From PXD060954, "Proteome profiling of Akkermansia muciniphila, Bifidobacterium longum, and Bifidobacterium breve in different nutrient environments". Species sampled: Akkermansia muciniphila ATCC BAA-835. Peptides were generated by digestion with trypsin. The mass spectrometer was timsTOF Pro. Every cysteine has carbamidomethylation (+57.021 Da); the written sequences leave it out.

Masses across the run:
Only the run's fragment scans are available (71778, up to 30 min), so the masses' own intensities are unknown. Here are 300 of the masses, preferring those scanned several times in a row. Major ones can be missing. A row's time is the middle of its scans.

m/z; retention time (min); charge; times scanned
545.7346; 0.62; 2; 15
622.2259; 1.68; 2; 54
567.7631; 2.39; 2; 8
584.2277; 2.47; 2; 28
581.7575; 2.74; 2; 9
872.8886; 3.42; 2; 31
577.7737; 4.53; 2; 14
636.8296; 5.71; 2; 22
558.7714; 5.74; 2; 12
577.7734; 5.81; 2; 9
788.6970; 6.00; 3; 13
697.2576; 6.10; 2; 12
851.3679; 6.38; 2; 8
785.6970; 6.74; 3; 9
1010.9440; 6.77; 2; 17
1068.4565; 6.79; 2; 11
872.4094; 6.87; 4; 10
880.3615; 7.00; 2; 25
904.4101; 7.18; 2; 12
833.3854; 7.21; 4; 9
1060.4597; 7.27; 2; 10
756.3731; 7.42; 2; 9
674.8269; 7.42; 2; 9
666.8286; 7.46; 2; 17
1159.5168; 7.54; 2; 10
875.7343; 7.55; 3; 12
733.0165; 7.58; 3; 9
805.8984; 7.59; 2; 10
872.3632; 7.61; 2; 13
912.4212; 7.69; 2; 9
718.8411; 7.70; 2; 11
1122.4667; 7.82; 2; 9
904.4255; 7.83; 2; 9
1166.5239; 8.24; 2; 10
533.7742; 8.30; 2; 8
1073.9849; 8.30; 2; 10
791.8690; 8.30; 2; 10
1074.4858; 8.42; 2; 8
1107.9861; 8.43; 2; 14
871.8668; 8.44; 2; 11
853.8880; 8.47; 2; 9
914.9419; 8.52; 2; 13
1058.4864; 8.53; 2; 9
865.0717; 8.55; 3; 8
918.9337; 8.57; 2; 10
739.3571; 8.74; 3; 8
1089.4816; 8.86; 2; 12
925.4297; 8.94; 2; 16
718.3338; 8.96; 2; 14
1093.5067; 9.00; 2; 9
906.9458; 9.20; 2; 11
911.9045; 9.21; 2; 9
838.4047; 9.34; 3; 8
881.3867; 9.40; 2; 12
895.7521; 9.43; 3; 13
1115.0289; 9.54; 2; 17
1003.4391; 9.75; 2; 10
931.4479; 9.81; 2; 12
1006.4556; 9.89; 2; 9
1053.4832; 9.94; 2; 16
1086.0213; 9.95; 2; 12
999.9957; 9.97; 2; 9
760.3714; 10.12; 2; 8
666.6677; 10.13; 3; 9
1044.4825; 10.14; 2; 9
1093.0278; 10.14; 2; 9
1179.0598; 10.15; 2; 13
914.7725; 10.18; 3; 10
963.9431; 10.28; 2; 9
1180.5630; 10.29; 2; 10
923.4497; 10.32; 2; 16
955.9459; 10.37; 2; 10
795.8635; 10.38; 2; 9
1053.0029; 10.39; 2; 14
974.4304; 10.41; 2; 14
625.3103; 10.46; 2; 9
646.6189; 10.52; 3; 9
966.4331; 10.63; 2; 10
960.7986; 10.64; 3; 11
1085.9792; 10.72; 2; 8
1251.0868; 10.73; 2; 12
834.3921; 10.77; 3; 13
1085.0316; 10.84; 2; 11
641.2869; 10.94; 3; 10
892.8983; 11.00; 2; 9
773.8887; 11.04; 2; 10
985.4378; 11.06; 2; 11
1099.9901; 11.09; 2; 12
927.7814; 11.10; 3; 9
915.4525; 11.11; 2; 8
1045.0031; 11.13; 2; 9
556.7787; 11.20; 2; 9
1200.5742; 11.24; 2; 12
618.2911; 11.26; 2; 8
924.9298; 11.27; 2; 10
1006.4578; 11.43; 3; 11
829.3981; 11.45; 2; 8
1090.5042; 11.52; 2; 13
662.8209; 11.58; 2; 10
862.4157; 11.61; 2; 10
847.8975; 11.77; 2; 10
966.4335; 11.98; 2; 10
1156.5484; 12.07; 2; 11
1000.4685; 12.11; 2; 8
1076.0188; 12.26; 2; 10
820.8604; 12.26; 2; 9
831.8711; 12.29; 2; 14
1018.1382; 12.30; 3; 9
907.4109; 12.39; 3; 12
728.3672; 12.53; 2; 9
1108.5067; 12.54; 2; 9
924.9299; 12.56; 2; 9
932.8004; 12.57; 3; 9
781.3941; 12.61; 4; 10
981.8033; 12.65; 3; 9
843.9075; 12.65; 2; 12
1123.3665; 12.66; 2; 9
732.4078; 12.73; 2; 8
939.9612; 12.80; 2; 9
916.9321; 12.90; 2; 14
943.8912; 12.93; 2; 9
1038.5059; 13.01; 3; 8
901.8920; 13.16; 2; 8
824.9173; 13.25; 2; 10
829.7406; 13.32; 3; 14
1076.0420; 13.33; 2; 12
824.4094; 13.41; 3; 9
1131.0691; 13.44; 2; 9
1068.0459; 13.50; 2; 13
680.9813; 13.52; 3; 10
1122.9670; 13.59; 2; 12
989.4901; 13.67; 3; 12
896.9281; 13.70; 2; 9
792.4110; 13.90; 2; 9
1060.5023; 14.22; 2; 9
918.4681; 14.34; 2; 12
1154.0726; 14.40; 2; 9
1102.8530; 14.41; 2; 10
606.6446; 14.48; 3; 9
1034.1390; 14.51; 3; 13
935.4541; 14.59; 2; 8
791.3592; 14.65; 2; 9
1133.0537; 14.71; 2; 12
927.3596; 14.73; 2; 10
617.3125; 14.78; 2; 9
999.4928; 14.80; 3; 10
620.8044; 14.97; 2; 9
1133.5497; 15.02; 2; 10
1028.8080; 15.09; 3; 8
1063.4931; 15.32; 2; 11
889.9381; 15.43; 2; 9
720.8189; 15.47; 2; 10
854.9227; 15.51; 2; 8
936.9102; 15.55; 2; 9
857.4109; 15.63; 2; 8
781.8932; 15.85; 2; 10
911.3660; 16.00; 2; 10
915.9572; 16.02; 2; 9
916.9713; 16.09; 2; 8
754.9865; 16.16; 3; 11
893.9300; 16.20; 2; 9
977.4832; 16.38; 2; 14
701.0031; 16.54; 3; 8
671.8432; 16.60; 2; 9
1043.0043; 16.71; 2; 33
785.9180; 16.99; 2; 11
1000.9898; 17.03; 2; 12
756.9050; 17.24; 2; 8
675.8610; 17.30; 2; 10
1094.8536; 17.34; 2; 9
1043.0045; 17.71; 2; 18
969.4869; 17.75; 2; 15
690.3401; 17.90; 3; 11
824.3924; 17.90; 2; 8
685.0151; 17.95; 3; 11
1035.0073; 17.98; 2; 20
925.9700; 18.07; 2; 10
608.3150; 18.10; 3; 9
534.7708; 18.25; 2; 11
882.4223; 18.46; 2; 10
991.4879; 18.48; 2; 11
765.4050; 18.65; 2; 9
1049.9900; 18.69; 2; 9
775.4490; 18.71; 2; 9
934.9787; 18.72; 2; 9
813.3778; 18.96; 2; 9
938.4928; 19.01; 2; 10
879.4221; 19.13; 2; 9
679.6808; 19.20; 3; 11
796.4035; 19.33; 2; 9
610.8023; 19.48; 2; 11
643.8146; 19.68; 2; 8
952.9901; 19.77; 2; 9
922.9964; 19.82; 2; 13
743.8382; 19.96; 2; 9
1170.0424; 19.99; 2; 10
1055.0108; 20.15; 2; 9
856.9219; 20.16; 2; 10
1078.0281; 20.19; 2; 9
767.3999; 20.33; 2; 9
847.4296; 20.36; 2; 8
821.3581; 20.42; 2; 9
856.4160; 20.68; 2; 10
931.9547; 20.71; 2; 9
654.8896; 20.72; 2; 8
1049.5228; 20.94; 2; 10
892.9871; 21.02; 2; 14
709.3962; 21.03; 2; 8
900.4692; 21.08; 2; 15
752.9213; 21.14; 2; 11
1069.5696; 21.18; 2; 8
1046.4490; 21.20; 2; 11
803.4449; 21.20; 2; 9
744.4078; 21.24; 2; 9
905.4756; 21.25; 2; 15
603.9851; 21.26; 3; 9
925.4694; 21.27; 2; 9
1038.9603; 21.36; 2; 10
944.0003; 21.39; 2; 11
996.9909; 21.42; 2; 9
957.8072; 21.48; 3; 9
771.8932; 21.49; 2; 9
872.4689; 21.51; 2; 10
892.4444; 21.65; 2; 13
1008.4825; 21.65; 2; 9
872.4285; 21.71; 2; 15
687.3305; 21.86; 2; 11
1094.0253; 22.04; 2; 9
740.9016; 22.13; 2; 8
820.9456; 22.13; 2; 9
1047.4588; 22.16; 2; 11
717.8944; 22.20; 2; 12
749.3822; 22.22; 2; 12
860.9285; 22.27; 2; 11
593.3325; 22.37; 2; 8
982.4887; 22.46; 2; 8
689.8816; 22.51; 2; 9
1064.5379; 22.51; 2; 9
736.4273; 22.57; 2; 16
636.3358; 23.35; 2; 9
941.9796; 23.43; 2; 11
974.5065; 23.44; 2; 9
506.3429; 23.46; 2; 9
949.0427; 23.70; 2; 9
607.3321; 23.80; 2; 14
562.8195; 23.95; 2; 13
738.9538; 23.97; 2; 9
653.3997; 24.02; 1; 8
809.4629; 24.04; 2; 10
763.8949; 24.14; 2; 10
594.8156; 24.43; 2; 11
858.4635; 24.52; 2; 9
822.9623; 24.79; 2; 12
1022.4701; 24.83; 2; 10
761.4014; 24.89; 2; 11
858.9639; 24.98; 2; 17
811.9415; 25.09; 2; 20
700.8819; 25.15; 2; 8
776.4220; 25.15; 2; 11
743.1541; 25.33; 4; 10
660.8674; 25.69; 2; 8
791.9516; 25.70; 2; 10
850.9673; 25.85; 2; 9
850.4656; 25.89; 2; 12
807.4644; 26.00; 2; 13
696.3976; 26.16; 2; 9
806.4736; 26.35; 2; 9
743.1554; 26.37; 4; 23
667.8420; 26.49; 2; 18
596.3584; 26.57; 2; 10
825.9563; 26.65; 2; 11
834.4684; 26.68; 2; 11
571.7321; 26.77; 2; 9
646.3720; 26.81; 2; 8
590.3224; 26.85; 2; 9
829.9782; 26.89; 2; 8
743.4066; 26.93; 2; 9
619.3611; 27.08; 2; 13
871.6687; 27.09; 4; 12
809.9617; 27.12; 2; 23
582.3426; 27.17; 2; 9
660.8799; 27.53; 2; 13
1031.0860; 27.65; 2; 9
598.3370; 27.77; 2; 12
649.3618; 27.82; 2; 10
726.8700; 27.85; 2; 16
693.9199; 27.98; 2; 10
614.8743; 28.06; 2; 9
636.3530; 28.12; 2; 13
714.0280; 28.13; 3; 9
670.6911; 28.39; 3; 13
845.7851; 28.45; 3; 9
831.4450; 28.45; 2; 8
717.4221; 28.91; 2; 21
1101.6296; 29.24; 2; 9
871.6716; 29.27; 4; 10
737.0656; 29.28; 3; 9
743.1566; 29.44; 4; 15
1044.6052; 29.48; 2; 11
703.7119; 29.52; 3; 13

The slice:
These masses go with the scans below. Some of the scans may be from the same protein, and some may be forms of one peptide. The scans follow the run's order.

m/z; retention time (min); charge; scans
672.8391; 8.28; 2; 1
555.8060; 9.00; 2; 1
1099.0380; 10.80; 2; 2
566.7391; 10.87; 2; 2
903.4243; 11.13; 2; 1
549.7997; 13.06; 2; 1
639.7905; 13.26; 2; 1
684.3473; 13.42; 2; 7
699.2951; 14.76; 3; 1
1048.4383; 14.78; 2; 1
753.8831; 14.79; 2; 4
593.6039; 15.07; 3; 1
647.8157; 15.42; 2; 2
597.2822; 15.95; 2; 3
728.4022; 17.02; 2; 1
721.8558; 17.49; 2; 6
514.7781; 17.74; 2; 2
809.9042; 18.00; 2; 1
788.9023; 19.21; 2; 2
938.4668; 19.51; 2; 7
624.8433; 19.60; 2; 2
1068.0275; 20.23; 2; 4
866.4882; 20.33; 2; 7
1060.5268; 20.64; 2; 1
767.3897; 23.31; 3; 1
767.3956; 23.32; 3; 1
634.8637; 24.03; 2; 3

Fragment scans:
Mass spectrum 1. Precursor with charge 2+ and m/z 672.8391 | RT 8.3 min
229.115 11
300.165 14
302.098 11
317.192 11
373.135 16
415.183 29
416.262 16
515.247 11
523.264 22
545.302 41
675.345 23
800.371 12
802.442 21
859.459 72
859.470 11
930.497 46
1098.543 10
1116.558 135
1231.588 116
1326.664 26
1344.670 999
Possible sequences:
1. IDADAGKEEVAAR (0.99)
From: Thymidylate kinase (tmk, B2UN87)
Ion assignments:
229.115 → b2
300.165 → y3-NH3
302.098 → int DAD
317.192 → y3
373.135 → int DADA
415.183 → b4
416.262 → y4
523.264 → y10 2+
545.302 → y5
800.371 → b8
802.442 → y7
859.459 → y8
930.497 → y9
1098.543 → y11-H2O
1116.558 → y11
1231.588 → y12
1344.670 → p

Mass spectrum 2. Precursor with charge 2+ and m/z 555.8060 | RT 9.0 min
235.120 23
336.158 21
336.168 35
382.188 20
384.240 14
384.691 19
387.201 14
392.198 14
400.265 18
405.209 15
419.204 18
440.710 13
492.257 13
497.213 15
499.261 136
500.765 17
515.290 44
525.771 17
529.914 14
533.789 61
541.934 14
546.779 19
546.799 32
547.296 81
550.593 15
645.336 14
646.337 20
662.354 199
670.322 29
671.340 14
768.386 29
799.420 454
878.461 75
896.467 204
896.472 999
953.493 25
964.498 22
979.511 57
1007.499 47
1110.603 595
Possible sequences:
1. ITPHFDRPK (0.90)
2. ITPHFDKPR (0.05)
More than one peptide fits the precursor and some of the fragments.
From: RNA methyltransferase, TrmA family (Amuc_0850, B2UQE8)
Ion assignments (best match):
235.120 → int PH
382.188 → int PHF
400.265 → y3
419.204 → int FDR
497.213 → int PHFD
499.261 → y8 2+
515.290 → y4
546.799 → p-H2O 2+
547.296 → p-NH3 2+
645.336 → y5-NH3
662.354 → y5
799.420 → y6
878.461 → y7-H2O
896.472 → y7
964.498 → b8
979.511 → y8-H2O
1110.603 → p

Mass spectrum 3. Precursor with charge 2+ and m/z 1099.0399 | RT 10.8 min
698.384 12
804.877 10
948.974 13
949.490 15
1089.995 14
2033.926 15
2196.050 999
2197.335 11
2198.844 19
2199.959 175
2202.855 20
Possible sequences: not identified

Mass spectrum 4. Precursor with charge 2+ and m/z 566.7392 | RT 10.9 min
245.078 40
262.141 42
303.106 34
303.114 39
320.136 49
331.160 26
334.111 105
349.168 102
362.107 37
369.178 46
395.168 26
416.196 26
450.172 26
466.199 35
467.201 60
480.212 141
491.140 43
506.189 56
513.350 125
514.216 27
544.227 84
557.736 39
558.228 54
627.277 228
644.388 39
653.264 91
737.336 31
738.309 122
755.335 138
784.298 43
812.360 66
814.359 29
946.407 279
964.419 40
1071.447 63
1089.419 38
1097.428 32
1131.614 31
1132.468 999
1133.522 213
Possible sequences: unknown

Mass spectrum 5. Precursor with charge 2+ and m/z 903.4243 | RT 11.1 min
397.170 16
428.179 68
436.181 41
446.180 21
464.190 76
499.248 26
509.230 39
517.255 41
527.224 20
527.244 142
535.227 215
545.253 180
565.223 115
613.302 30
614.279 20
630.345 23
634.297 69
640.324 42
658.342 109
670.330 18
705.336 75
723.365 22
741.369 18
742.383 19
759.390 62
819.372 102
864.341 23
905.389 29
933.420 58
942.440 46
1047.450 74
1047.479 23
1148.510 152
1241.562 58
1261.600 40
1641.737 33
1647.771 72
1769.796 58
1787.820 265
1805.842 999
Possible sequences:
1. ASEGTVITNNNAVACER (0.99)
From: RNA methyltransferase, TrmA family (Amuc_0850, B2UQE8)
Ion assignments:
428.179 → b5-H2O
446.180 → b5
464.190 → y3
527.244 → b6-H2O
535.227 → y4
545.253 → b6
630.345 → a7
634.297 → y5
640.324 → b7-H2O
658.342 → b7
705.336 → y6
741.369 → b8-H2O
759.390 → b8
819.372 → y7
933.420 → y8
1047.450 → y9
1148.510 → y10
1261.600 → y11
1647.771 → y15
1805.842 → p

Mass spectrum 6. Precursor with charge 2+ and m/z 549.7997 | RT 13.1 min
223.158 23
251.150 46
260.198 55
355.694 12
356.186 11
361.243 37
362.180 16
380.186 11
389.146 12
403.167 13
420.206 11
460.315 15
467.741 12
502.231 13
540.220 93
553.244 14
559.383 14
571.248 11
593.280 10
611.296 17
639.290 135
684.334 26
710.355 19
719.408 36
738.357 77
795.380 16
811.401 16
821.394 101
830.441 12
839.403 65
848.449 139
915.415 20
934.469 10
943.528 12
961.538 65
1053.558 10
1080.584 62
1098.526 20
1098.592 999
Possible sequences:
1. HLECVVTLK (0.99)
From: RNA methyltransferase, TrmA family (Amuc_0850, B2UQE8)
Ion assignments:
223.158 → a2
251.150 → b2
260.198 → y2
361.243 → y3
362.180 → b3-H2O
380.186 → b3
389.146 → int ECV
420.206 → b7 2+
460.315 → y4
467.741 → b8-H2O 2+
502.231 → int LECV
540.220 → b4
559.383 → y5
611.296 → a5
639.290 → b5
719.408 → y6
738.357 → b6
821.394 → b7-H2O
830.441 → y7-H2O
839.403 → b7
848.449 → y7
934.469 → b8-H2O
943.528 → y8-H2O
961.538 → y8
1098.592 → p

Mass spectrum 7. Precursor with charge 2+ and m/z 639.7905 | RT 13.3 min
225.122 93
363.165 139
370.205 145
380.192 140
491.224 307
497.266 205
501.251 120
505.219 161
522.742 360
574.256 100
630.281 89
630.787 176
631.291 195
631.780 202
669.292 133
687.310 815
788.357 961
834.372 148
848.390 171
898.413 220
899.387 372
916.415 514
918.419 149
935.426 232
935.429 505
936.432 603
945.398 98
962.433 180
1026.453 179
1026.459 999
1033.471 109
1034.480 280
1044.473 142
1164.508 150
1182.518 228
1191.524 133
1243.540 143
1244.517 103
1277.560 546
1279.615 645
Possible sequences:
1. SFQQTGEMTLH (0.99)
From: Peptidase M28 domain-containing protein (CXT95_01700, A0AAX0WMP5)
Ion assignments:
363.165 → b3
370.205 → y3
491.224 → b4
501.251 → y4
522.742 → y9 2+
574.256 → b5-H2O
630.281 → y5
630.787 → p-H2O 2+
631.291 → p-H2O 2+ isotope
669.292 → y6-H2O
687.310 → y6
788.357 → y7
898.413 → y8-H2O
899.387 → y8-NH3
916.415 → y8
1026.459 → y9-H2O
1044.473 → y9
1191.524 → y10

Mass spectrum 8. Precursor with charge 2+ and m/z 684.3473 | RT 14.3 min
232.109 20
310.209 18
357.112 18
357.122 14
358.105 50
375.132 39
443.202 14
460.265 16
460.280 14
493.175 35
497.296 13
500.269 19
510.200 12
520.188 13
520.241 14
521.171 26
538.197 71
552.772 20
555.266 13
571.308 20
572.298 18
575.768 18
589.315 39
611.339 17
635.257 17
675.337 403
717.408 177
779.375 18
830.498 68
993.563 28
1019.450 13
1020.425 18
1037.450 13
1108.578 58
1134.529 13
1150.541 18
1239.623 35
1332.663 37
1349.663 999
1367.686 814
Possible sequences:
1. QMDYLKEELAK (0.99)
From: Peptidase M28 domain-containing protein (CXT95_01700, A0AAX0WMP5)
Ion assignments:
232.109 → a2
357.122 → b3-H2O
358.105 → b3-NH3
375.132 → b3
460.280 → y4
500.269 → int LKEE
510.200 → a4
520.188 → b4-H2O
521.171 → b4-NH3
538.197 → b4
571.308 → y5-H2O
572.298 → y5-NH3
575.768 → b9 2+
589.315 → y5
675.337 → p-H2O 2+
717.408 → y6
779.375 → b6
830.498 → y7
993.563 → y8
1019.450 → b8-H2O
1020.425 → b8-NH3
1037.450 → b8
1108.578 → y9
1150.541 → b9
1239.623 → y10
1367.686 → p

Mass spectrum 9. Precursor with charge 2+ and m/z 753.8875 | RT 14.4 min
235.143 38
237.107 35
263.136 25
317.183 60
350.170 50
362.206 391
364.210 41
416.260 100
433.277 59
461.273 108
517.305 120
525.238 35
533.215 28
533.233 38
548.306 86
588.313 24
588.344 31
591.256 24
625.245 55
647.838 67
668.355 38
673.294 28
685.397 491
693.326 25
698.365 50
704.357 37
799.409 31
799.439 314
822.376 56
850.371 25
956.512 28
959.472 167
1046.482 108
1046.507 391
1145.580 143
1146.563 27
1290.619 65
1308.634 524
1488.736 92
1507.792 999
Possible sequences:
1. VVYVSCNPATQIR (0.99)
From: RNA methyltransferase, TrmA family (Amuc_0850, B2UQE8)
Ion assignments:
235.143 → int VY-CO
263.136 → int VY
350.170 → int YVS
362.206 → b3
416.260 → y3
433.277 → a4
461.273 → b4
517.305 → y4
548.306 → b5
588.344 → y5
685.397 → y6
704.357 → y12 2+
799.439 → y7
822.376 → b7
959.472 → y8
1046.507 → y9
1145.580 → y10
1290.619 → y11-H2O
1308.634 → y11

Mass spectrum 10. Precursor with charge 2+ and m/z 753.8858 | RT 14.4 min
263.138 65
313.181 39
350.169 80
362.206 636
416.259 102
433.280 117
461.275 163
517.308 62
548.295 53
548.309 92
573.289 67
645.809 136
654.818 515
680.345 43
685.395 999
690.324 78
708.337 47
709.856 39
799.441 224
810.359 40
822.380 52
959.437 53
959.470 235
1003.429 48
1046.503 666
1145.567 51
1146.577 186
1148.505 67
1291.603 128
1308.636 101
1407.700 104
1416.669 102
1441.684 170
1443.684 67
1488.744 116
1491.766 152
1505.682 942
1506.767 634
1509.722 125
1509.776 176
Same precursor as scan 9 and at about the same time. Shared peaks include that scan's y3, y4, y6, y7, y8, y9, y10 and y11.
Possible sequences:
1. VVYVSCNPATQIR (0.99)
From: RNA methyltransferase, TrmA family (Amuc_0850, B2UQE8)
Ion assignments:
263.138 → int VY
350.169 → int YVS
362.206 → b3
416.259 → y3
433.280 → a4
461.275 → b4
517.308 → y4
548.309 → b5
573.289 → y10 2+
645.809 → y11-H2O 2+
654.818 → y11 2+
680.345 → a6
685.395 → y6
690.324 → b6-H2O
708.337 → b6
799.441 → y7
822.380 → b7
959.470 → y8
1046.503 → y9
1145.567 → y10
1291.603 → y11-NH3
1308.636 → y11
1407.700 → y12
1506.767 → p

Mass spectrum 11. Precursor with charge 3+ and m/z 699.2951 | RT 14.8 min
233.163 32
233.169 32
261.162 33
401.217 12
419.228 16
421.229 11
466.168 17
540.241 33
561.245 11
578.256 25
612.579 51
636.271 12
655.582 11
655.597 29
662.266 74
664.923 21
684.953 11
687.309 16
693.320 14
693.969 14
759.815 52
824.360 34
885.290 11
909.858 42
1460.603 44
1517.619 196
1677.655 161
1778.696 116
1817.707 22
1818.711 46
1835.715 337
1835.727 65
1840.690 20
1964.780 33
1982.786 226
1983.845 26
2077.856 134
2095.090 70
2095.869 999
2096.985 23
Possible sequences:
1. LFGTCGGCQYQHFSYDR (0.99)
From: RNA methyltransferase, TrmA family (Amuc_0850, B2UQE8)
Ion assignments:
233.163 → a2
261.162 → b2
401.217 → b4-H2O
419.228 → b4
540.241 → y4
561.245 → b5-H2O
612.579 → y15 3+
636.271 → b6
687.309 → y5
824.360 → y6
909.858 → y15-NH3 2+
1460.603 → y11
1517.619 → y12
1677.655 → y13
1778.696 → y14
1817.707 → y15-H2O
1818.711 → y15-NH3
1835.727 → y15
1964.780 → y16-H2O
1982.786 → y16
2095.869 → p

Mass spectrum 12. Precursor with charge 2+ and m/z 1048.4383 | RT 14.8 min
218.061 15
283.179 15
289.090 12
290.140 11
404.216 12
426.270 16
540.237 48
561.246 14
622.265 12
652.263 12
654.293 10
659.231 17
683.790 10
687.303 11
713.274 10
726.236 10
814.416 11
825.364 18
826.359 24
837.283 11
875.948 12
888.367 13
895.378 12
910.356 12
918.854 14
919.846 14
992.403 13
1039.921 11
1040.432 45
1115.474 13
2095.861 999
Possible sequences:
1. LFGTCGGCQYQHFSYDR (0.90)
From: RNA methyltransferase, TrmA family (Amuc_0850, B2UQE8)
Ion assignments:
290.140 → y2
540.237 → y4
561.246 → b5-H2O
687.303 → y5
1039.921 → p-NH3 2+
1115.474 → y8

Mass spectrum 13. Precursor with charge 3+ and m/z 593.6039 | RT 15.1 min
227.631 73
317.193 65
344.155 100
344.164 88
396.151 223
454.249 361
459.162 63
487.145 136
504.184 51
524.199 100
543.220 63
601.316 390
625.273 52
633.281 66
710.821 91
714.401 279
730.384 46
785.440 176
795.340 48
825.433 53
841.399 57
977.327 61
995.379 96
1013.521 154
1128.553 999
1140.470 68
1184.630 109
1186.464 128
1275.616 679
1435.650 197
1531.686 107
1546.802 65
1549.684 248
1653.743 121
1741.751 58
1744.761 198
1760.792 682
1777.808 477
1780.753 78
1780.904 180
Possible sequences:
1. QTDCFNGGNALFHAAR (0.90)
From: Peptidase M28 domain-containing protein (CXT95_01700, A0AAX0WMP5)
Ion assignments:
227.631 → y4 2+
317.193 → y3
454.249 → y4
601.316 → y5
714.401 → y6
785.440 → y7
977.327 → b9-NH3
1013.521 → y10
1531.686 → y14-H2O
1549.684 → y14

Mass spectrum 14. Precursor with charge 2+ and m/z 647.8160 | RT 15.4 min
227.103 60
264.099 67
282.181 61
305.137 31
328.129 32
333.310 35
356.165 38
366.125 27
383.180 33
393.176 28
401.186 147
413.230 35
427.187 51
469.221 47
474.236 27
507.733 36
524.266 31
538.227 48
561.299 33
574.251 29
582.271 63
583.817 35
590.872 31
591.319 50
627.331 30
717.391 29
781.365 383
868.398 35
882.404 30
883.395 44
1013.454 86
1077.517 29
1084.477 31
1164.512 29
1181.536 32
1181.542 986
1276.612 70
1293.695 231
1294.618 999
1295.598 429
Possible sequences:
1. IPAMTPQSMYR (0.99)
From: Peptidase M28 domain-containing protein (CXT95_01700, A0AAX0WMP5)
Ion assignments:
282.181 → b3
401.186 → int PAMT
469.221 → y3
582.271 → y10-H2O 2+
781.365 → y6
882.404 → y7
1013.454 → y8
1164.512 → y10-NH3
1181.542 → y10
1294.618 → p

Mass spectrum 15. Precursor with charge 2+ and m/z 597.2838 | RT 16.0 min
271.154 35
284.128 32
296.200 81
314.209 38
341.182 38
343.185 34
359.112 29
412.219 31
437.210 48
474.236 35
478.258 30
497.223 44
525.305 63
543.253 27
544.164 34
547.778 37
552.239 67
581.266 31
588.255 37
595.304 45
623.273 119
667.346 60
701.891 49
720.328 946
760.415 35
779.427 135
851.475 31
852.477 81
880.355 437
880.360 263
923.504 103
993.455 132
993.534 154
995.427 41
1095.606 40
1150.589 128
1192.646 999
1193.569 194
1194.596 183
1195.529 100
Possible sequences:
1. VTICPADFDR (0.99)
From: Translation initiation factor IF-1 (Amuc_1324, B2UKM5)
Ion assignments:
296.200 → b3-H2O
314.209 → b3
437.210 → y3
474.236 → b4
497.223 → y8 2+
552.239 → y4
623.273 → y5
720.328 → y6
880.360 → y7
993.455 → y8

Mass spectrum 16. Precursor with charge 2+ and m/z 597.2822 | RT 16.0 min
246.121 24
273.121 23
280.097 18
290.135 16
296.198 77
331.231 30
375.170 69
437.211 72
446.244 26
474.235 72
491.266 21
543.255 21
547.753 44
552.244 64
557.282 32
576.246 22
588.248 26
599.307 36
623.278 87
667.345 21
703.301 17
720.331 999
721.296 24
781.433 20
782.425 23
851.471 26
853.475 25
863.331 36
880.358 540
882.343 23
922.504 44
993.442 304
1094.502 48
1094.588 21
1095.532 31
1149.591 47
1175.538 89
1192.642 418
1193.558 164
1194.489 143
Same precursor as scan 15 and at about the same time. Shared peaks include that scan's b4, y3, y4, y5, y6, y7 and y8.
Possible sequences:
1. VTICPADFDR (0.99)
From: Translation initiation factor IF-1 (Amuc_1324, B2UKM5)
Ion assignments:
273.121 → y2-NH3
296.198 → b3-H2O
375.170 → int TIC
437.211 → y3
446.244 → a4
474.235 → b4
547.753 → y9 2+
552.244 → y4
623.278 → y5
703.301 → y6-NH3
720.331 → y6
863.331 → y7-NH3
880.358 → y7
993.442 → y8
1094.502 → y9
1193.558 → p

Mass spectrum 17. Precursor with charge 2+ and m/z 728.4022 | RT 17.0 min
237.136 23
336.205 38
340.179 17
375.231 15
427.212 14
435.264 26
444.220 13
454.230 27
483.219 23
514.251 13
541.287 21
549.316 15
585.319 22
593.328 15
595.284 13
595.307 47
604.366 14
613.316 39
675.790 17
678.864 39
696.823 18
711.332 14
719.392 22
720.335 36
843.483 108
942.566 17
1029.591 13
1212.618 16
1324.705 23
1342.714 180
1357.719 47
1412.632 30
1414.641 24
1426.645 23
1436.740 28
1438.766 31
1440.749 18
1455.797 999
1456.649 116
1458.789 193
Possible sequences:
1. VHVVNINSAFLDK (0.90)
From: Lipolytic protein G-D-S-L family (Amuc_0125, B2ULS5)
Ion assignments:
237.136 → b2
336.205 → b3
375.231 → y3
435.264 → b4
541.287 → b10 2+
549.316 → b5
593.328 → y5
678.864 → y12 2+
719.392 → p-H2O 2+
1455.797 → p

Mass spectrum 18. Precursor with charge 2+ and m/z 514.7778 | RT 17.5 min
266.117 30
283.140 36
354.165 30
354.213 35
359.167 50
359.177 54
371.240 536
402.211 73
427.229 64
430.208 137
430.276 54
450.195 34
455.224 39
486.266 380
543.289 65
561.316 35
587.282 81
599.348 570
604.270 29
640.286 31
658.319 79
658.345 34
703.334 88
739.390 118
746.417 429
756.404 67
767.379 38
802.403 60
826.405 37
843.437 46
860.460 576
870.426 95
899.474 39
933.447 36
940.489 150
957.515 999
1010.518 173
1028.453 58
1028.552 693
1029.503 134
Possible sequences:
1. APNFLDPVR (0.99)
From: Peptidase M28 domain-containing protein (CXT95_01700, A0AAX0WMP5)
Ion assignments:
266.117 → b3-NH3
283.140 → b3
354.213 → y3-NH3
371.240 → y3
402.211 → a4
430.208 → b4
486.266 → y4
543.289 → b5
587.282 → int PNFLD
599.348 → y5
658.319 → b6
746.417 → y6
843.437 → y7-NH3
860.460 → y7
940.489 → y8-NH3
957.515 → y8
1028.552 → p

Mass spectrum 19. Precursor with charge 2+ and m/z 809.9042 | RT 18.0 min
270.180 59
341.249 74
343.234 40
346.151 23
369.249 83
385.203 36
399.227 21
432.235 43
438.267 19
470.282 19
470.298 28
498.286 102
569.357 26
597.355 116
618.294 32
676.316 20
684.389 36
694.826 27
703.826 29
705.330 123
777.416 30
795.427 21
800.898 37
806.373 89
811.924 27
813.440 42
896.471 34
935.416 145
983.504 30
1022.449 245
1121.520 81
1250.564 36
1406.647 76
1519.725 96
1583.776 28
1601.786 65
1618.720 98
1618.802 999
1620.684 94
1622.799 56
Possible sequences:
1. VLGVEVSETSADWAR (0.99)
From: RNA methyltransferase, TrmA family (Amuc_0850, B2UQE8)
Ion assignments:
270.180 → b3
369.249 → b4
432.235 → y3
470.298 → a5
498.286 → b5
597.355 → b6
618.294 → y5
684.389 → b7
694.826 → y13-H2O 2+
703.826 → y13 2+
705.330 → y6
795.427 → b8-H2O
800.898 → p-H2O 2+
806.373 → y7
813.440 → b8
896.471 → b9-H2O
935.416 → y8
983.504 → b10-H2O
1022.449 → y9
1121.520 → y10
1250.564 → y11
1406.647 → y13
1519.725 → y14
1618.802 → p

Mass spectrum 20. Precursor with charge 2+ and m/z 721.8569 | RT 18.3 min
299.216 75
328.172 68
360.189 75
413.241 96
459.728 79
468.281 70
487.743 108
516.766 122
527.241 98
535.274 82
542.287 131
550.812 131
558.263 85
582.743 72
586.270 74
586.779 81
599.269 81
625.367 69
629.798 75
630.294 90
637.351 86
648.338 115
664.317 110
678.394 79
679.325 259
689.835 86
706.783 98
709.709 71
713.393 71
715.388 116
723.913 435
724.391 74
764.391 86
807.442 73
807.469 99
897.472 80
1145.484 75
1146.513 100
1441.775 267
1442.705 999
Possible sequences:
1. AILDDHVPFMER (0.70)
From: Peptidase M28 domain-containing protein (CXT95_01700, A0AAX0WMP5), if the peptide is right
Ion assignments:
413.241 → b4
629.798 → y10 2+
630.294 → y10 2+ isotope
679.325 → y5
764.391 → b7
1145.484 → y9
1442.705 → p

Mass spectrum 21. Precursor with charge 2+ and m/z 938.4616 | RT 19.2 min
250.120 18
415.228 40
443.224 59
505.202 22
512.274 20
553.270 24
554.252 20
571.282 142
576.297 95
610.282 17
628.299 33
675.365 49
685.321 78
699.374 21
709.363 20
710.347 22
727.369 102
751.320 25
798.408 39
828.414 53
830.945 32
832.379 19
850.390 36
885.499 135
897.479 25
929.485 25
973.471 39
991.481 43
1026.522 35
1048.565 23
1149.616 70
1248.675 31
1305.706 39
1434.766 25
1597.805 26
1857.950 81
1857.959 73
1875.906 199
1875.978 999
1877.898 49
Possible sequences:
1. NYSSADLVEVINPSPDR (0.90)
From: RNA methyltransferase, TrmA family (Amuc_0850, B2UQE8)
Ion assignments:
250.120 → a2
505.202 → b5-H2O
553.270 → y5-H2O
554.252 → y5-NH3
571.282 → y5
685.321 → y6
751.320 → b7
798.408 → y7
832.379 → b8-H2O
850.390 → b8
897.479 → y8
1026.522 → y9
1875.906 → p
Probably mixed in: SQGGIQGVTYPIVSDINK, 2+, precursor 938.49. Ions: b5 443.224, y5 576.297, b7 628.299, y6 675.365, b8 727.369, b9 828.414, y8 885.499, b10 991.481, y9 1048.565, y10 1149.616, y11 1248.675, y12 1305.706

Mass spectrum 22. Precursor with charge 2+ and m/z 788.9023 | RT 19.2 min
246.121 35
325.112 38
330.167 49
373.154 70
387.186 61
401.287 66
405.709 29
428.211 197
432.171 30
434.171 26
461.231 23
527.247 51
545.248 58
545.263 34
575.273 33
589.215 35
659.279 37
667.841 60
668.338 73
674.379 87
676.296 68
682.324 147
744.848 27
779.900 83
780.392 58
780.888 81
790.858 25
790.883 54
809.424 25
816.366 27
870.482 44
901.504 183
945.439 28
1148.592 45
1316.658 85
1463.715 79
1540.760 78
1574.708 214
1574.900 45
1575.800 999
Possible sequences:
1. IESGSAMLNGTDLLR (0.99)
From: Oligopeptide/dipeptide ABC transporter, ATPase subunit (Amuc_0320, B2UMV6)
Ion assignments:
330.167 → b3
387.186 → b4
401.287 → y3
527.247 → b6-H2O
545.263 → b6
667.841 → y13 2+
668.338 → y13 2+ isotope
674.379 → y6
676.296 → b7
779.900 → p-H2O 2+
780.392 → p-NH3 2+
780.888 → p-NH3 2+ isotope
901.504 → y8
1316.658 → y13-H2O
1463.715 → y14

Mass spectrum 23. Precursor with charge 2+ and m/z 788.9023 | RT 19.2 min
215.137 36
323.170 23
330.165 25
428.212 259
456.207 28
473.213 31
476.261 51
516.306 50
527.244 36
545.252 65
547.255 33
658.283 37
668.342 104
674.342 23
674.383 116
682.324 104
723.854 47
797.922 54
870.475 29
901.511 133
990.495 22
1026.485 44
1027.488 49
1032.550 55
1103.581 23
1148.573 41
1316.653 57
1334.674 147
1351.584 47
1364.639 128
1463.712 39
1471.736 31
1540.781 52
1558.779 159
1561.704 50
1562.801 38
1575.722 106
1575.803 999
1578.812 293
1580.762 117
Same precursor as scan 22 and at about the same time. The peaks in common include scan 22's b3, b6, y6, y8 and y14.
Possible sequences:
1. IESGSAMLNGTDLLR (0.99)
From: Oligopeptide/dipeptide ABC transporter, ATPase subunit (Amuc_0320, B2UMV6)
Ion assignments:
215.137 → a2
330.165 → b3
456.207 → b5-H2O
516.306 → y4
527.244 → b6-H2O
545.252 → b6
658.283 → b7-H2O
674.383 → y6
723.854 → y14-NH3 2+
901.511 → y8
1032.550 → y9
1103.581 → y10
1316.653 → y13-H2O
1334.674 → y13
1463.712 → y14

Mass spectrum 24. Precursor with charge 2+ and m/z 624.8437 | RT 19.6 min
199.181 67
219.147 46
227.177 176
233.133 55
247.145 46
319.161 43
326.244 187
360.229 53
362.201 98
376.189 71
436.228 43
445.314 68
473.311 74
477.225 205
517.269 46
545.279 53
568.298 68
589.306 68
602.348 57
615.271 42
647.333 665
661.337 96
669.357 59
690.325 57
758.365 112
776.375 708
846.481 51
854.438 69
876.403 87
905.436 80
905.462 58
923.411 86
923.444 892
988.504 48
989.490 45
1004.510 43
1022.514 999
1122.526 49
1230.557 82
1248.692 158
Possible sequences:
1. LIVFEGIDGTGK (0.99)
From: Thymidylate kinase (tmk, B2UN87)
Ion assignments:
199.181 → a2
219.147 → int VF-CO
227.177 → b2
247.145 → int VF
326.244 → b3
360.229 → int IVF
362.201 → y4
445.314 → a4
473.311 → b4
477.225 → y5
568.298 → y11 2+
602.348 → b5
647.333 → y7
758.365 → y8-H2O
776.375 → y8
905.436 → y9-H2O
923.444 → y9
1004.510 → y10-H2O
1022.514 → y10

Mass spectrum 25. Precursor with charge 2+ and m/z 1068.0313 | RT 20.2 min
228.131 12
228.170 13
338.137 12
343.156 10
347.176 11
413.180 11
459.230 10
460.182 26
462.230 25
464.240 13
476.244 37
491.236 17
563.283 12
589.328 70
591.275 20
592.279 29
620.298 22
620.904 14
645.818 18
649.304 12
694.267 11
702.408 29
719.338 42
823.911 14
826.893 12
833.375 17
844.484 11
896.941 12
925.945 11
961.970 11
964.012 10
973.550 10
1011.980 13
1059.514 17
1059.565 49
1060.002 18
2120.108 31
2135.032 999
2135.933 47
Possible sequences:
1. GIDGFTGANDGASGAAAILETAR (0.90)
From: Peptidase M28 domain-containing protein (CXT95_01700, A0AAX0WMP5)
Ion assignments:
343.156 → b4
476.244 → y4
563.283 → a6
589.328 → y5
591.275 → b6
702.408 → y6
719.338 → b8
833.375 → b9
844.484 → y8
896.941 → y19 2+
1059.514 → p-NH3 2+
1059.565 → y11
2135.032 → p

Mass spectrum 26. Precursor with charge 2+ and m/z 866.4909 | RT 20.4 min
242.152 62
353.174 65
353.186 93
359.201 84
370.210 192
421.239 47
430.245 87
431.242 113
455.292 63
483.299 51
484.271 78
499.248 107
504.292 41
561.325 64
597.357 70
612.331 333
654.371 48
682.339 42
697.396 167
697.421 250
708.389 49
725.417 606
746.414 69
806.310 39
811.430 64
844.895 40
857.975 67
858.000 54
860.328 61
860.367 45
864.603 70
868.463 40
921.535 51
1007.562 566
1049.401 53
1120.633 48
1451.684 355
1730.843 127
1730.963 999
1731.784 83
Possible sequences:
1. LQAGLELPVNPAVASPR (0.99)
From: RNA methyltransferase, TrmA family (Amuc_0850, B2UQE8)
Ion assignments:
242.152 → b2
353.186 → b4-NH3
359.201 → y3
370.210 → b4
430.245 → y4
483.299 → b5
504.292 → y10 2+
612.331 → b6
697.396 → y7
697.421 → a7
708.389 → b7-NH3
725.417 → b7
811.430 → y8
857.975 → p-NH3 2+
921.535 → b9
1007.562 → y10
1120.633 → y11

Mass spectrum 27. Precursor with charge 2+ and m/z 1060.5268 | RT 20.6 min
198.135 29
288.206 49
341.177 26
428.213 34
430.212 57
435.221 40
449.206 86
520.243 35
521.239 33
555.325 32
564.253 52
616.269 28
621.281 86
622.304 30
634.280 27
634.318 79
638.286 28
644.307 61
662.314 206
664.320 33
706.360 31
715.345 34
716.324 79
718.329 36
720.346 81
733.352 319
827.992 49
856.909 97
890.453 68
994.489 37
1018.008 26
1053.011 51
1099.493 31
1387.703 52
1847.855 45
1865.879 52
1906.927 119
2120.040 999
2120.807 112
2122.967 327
Possible sequences:
1. NVSFDVAPGETLGIVGESGSGK (0.90)
From: Oligopeptide/dipeptide ABC transporter, ATPase subunit (Amuc_0320, B2UMV6)
Ion assignments:
430.212 → b4-H2O
435.221 → y5
564.253 → y6
621.281 → y7
634.318 → a6
644.307 → b6-H2O
662.314 → b6
715.345 → b7-H2O
716.324 → b7-NH3
720.346 → y8
733.352 → b7
890.453 → y10
994.489 → y21-H2O 2+
1099.493 → b11-H2O
1387.703 → y15
1906.927 → y20
2120.040 → p

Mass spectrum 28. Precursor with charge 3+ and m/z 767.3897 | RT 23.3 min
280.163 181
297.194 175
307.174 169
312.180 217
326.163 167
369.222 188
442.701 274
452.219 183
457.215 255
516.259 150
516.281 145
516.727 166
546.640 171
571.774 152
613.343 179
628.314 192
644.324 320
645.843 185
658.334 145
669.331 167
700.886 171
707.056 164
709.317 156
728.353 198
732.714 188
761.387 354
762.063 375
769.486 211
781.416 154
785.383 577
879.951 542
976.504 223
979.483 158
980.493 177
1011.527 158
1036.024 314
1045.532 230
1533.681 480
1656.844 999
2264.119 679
Possible sequences:
1. QTLAETPCQLLFIGDSITHR (0.90)
From: Lipolytic protein G-D-S-L family (Amuc_0125, B2ULS5)
Ion assignments:
307.174 → y5 2+
312.180 → y2
326.163 → b3-NH3
613.343 → y5
644.324 → b6
728.353 → y6
761.387 → p-H2O 3+
785.383 → y7
979.483 → y17 2+
1036.024 → y18 2+
1045.532 → y9
1656.844 → y14

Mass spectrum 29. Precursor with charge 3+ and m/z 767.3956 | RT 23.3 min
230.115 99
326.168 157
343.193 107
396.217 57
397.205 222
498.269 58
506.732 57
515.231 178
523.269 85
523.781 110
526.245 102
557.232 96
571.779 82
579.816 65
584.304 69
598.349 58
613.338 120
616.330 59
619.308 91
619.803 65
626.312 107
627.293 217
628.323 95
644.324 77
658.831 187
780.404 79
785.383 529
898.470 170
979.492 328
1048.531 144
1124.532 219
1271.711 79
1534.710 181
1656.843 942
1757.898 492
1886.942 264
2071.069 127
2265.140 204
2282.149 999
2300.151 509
Same precursor as scan 28 and at about the same time. Recurring here: that scan's b6, y5, y7, y14 and y17 2+.
Possible sequences:
1. QTLAETPCQLLFIGDSITHR (0.99)
From: Lipolytic protein G-D-S-L family (Amuc_0125, B2ULS5)
Ion assignments:
230.115 → b2
326.168 → b3-NH3
343.193 → b3
396.217 → b4-H2O
397.205 → b4-NH3
523.269 → y9 2+
526.245 → b5-NH3
579.816 → y10 2+
613.338 → y5
616.330 → a6
626.312 → b6-H2O
627.293 → b6-NH3
644.324 → b6
780.404 → y13 2+
785.383 → y7
898.470 → y8
979.492 → y17 2+
1124.532 → b10-H2O
1271.711 → y11
1656.843 → y14
1757.898 → y15
1886.942 → y16
2071.069 → y18

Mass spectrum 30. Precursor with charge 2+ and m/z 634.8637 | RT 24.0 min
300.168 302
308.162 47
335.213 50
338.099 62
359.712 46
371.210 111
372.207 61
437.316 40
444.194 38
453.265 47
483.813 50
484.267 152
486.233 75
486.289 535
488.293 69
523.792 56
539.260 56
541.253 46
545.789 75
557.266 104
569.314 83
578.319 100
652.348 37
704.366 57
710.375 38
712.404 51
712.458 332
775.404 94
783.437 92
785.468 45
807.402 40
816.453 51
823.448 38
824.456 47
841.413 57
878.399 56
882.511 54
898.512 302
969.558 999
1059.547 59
Possible sequences:
1. LWADALLPEIK (0.99)
From: Lipolytic protein G-D-S-L family (Amuc_0125, B2ULS5)
Ion assignments:
300.168 → b2
371.210 → b3
372.207 → y3-NH3
453.265 → int LLPE
486.233 → b4
486.289 → y4
539.260 → b5-H2O
557.266 → b5
569.314 → y10-H2O 2+
578.319 → y10 2+
652.348 → b6-H2O
712.458 → y6
783.437 → b7
898.512 → y8
969.558 → y9

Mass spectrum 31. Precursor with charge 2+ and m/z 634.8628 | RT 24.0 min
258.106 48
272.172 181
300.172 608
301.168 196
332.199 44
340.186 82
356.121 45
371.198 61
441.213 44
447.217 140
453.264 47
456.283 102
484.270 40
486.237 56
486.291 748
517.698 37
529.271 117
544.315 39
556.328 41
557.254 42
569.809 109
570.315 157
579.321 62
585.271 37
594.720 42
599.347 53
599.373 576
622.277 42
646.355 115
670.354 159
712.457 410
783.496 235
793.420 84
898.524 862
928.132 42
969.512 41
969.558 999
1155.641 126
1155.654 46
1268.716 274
The same precursor as scan 30 and at about the same time. The peaks in common include that scan's b2, b4, y4, y6, y8 and y9.
Possible sequences:
1. LWADALLPEIK (0.99)
From: Lipolytic protein G-D-S-L family (Amuc_0125, B2ULS5)
Ion assignments:
258.106 → int ADA
272.172 → a2
300.172 → b2
340.186 → int LPE
486.237 → b4
486.291 → y4
569.809 → y10-NH3 2+
599.373 → y5
670.354 → b6
712.457 → y6
783.496 → y7
898.524 → y8
969.558 → y9
1155.641 → y10
1268.716 → p

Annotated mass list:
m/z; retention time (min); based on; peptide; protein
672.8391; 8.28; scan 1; IDADAGKEEVAAR; tmk
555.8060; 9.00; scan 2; ITPHFDRPK; RNA methyltransferase, TrmA family (B2UQE8)
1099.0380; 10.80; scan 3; unassigned; -
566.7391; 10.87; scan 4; unassigned; -
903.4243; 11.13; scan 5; ASEGTVITNNNAVACER; RNA methyltransferase, TrmA family (B2UQE8)
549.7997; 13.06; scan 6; HLECVVTLK; RNA methyltransferase, TrmA family (B2UQE8)
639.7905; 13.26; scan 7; SFQQTGEMTLH; Peptidase M28 domain-containing protein (A0AAX0WMP5)
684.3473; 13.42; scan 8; QMDYLKEELAK; Peptidase M28 domain-containing protein (A0AAX0WMP5)
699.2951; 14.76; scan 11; LFGTCGGCQYQHFSYDR; RNA methyltransferase, TrmA family (B2UQE8)
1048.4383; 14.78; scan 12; LFGTCGGCQYQHFSYDR; RNA methyltransferase, TrmA family (B2UQE8)
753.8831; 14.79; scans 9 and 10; VVYVSCNPATQIR; RNA methyltransferase, TrmA family (B2UQE8)
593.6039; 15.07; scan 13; QTDCFNGGNALFHAAR; Peptidase M28 domain-containing protein (A0AAX0WMP5)
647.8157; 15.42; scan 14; IPAMTPQSMYR; Peptidase M28 domain-containing protein (A0AAX0WMP5)
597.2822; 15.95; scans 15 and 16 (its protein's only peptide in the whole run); VTICPADFDR; Translation initiation factor IF-1 (B2UKM5) (rests on one peptide)
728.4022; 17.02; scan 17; VHVVNINSAFLDK; Lipolytic protein G-D-S-L family (B2ULS5)
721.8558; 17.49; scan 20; AILDDHVPFMER (uncertain); Peptidase M28 domain-containing protein (A0AAX0WMP5), if the peptide is right
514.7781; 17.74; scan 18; APNFLDPVR; Peptidase M28 domain-containing protein (A0AAX0WMP5)
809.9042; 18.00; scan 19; VLGVEVSETSADWAR; RNA methyltransferase, TrmA family (B2UQE8)
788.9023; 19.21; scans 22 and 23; IESGSAMLNGTDLLR; Oligopeptide/dipeptide ABC transporter, ATPase subunit (B2UMV6)
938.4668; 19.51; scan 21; NYSSADLVEVINPSPDR; RNA methyltransferase, TrmA family (B2UQE8)
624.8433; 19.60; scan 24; LIVFEGIDGTGK; tmk
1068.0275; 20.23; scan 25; GIDGFTGANDGASGAAAILETAR; Peptidase M28 domain-containing protein (A0AAX0WMP5)
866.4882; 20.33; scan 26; LQAGLELPVNPAVASPR; RNA methyltransferase, TrmA family (B2UQE8)
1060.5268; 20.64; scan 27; NVSFDVAPGETLGIVGESGSGK; Oligopeptide/dipeptide ABC transporter, ATPase subunit (B2UMV6)
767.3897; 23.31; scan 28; QTLAETPCQLLFIGDSITHR; Lipolytic protein G-D-S-L family (B2ULS5)
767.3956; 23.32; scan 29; QTLAETPCQLLFIGDSITHR; Lipolytic protein G-D-S-L family (B2ULS5)
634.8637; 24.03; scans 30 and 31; LWADALLPEIK; Lipolytic protein G-D-S-L family (B2ULS5)

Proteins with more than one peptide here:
- Scans 1 and 24: 2 peptides of Thymidylate kinase (tmk, B2UN87). These scans cover residues 11-22 and 179-191 of its 206 residues.
- Scans 2, 5, 6, 9, 10, 11, 12, 19, 21 and 26: 8 peptides of RNA methyltransferase, TrmA family (Amuc_0850, B2UQE8). These scans cover residues 63-79, 86-102, 117-133, 141-149, 208-224, 285-299, 358-370 and 396-404 of its 407 residues.
- Scans 7, 8, 13, 14, 18 and 25: 6 peptides of Peptidase M28 domain-containing protein (CXT95_01700, A0AAX0WMP5). These scans cover residues 51-66, 83-93, 124-132, 144-166, 232-242 and 306-316 of its 328 residues. Scan 20 may belong here too.
- Scans 17, 28, 29, 30 and 31: 3 peptides of Lipolytic protein G-D-S-L family (Amuc_0125, B2ULS5). These scans cover residues 57-76, 201-213 and 235-245 of its 249 residues.
- Scans 22, 23 and 27: 2 peptides of Oligopeptide/dipeptide ABC transporter, ATPase subunit (Amuc_0320, B2UMV6). These scans cover residues 23-44 and 62-76 of its 322 residues.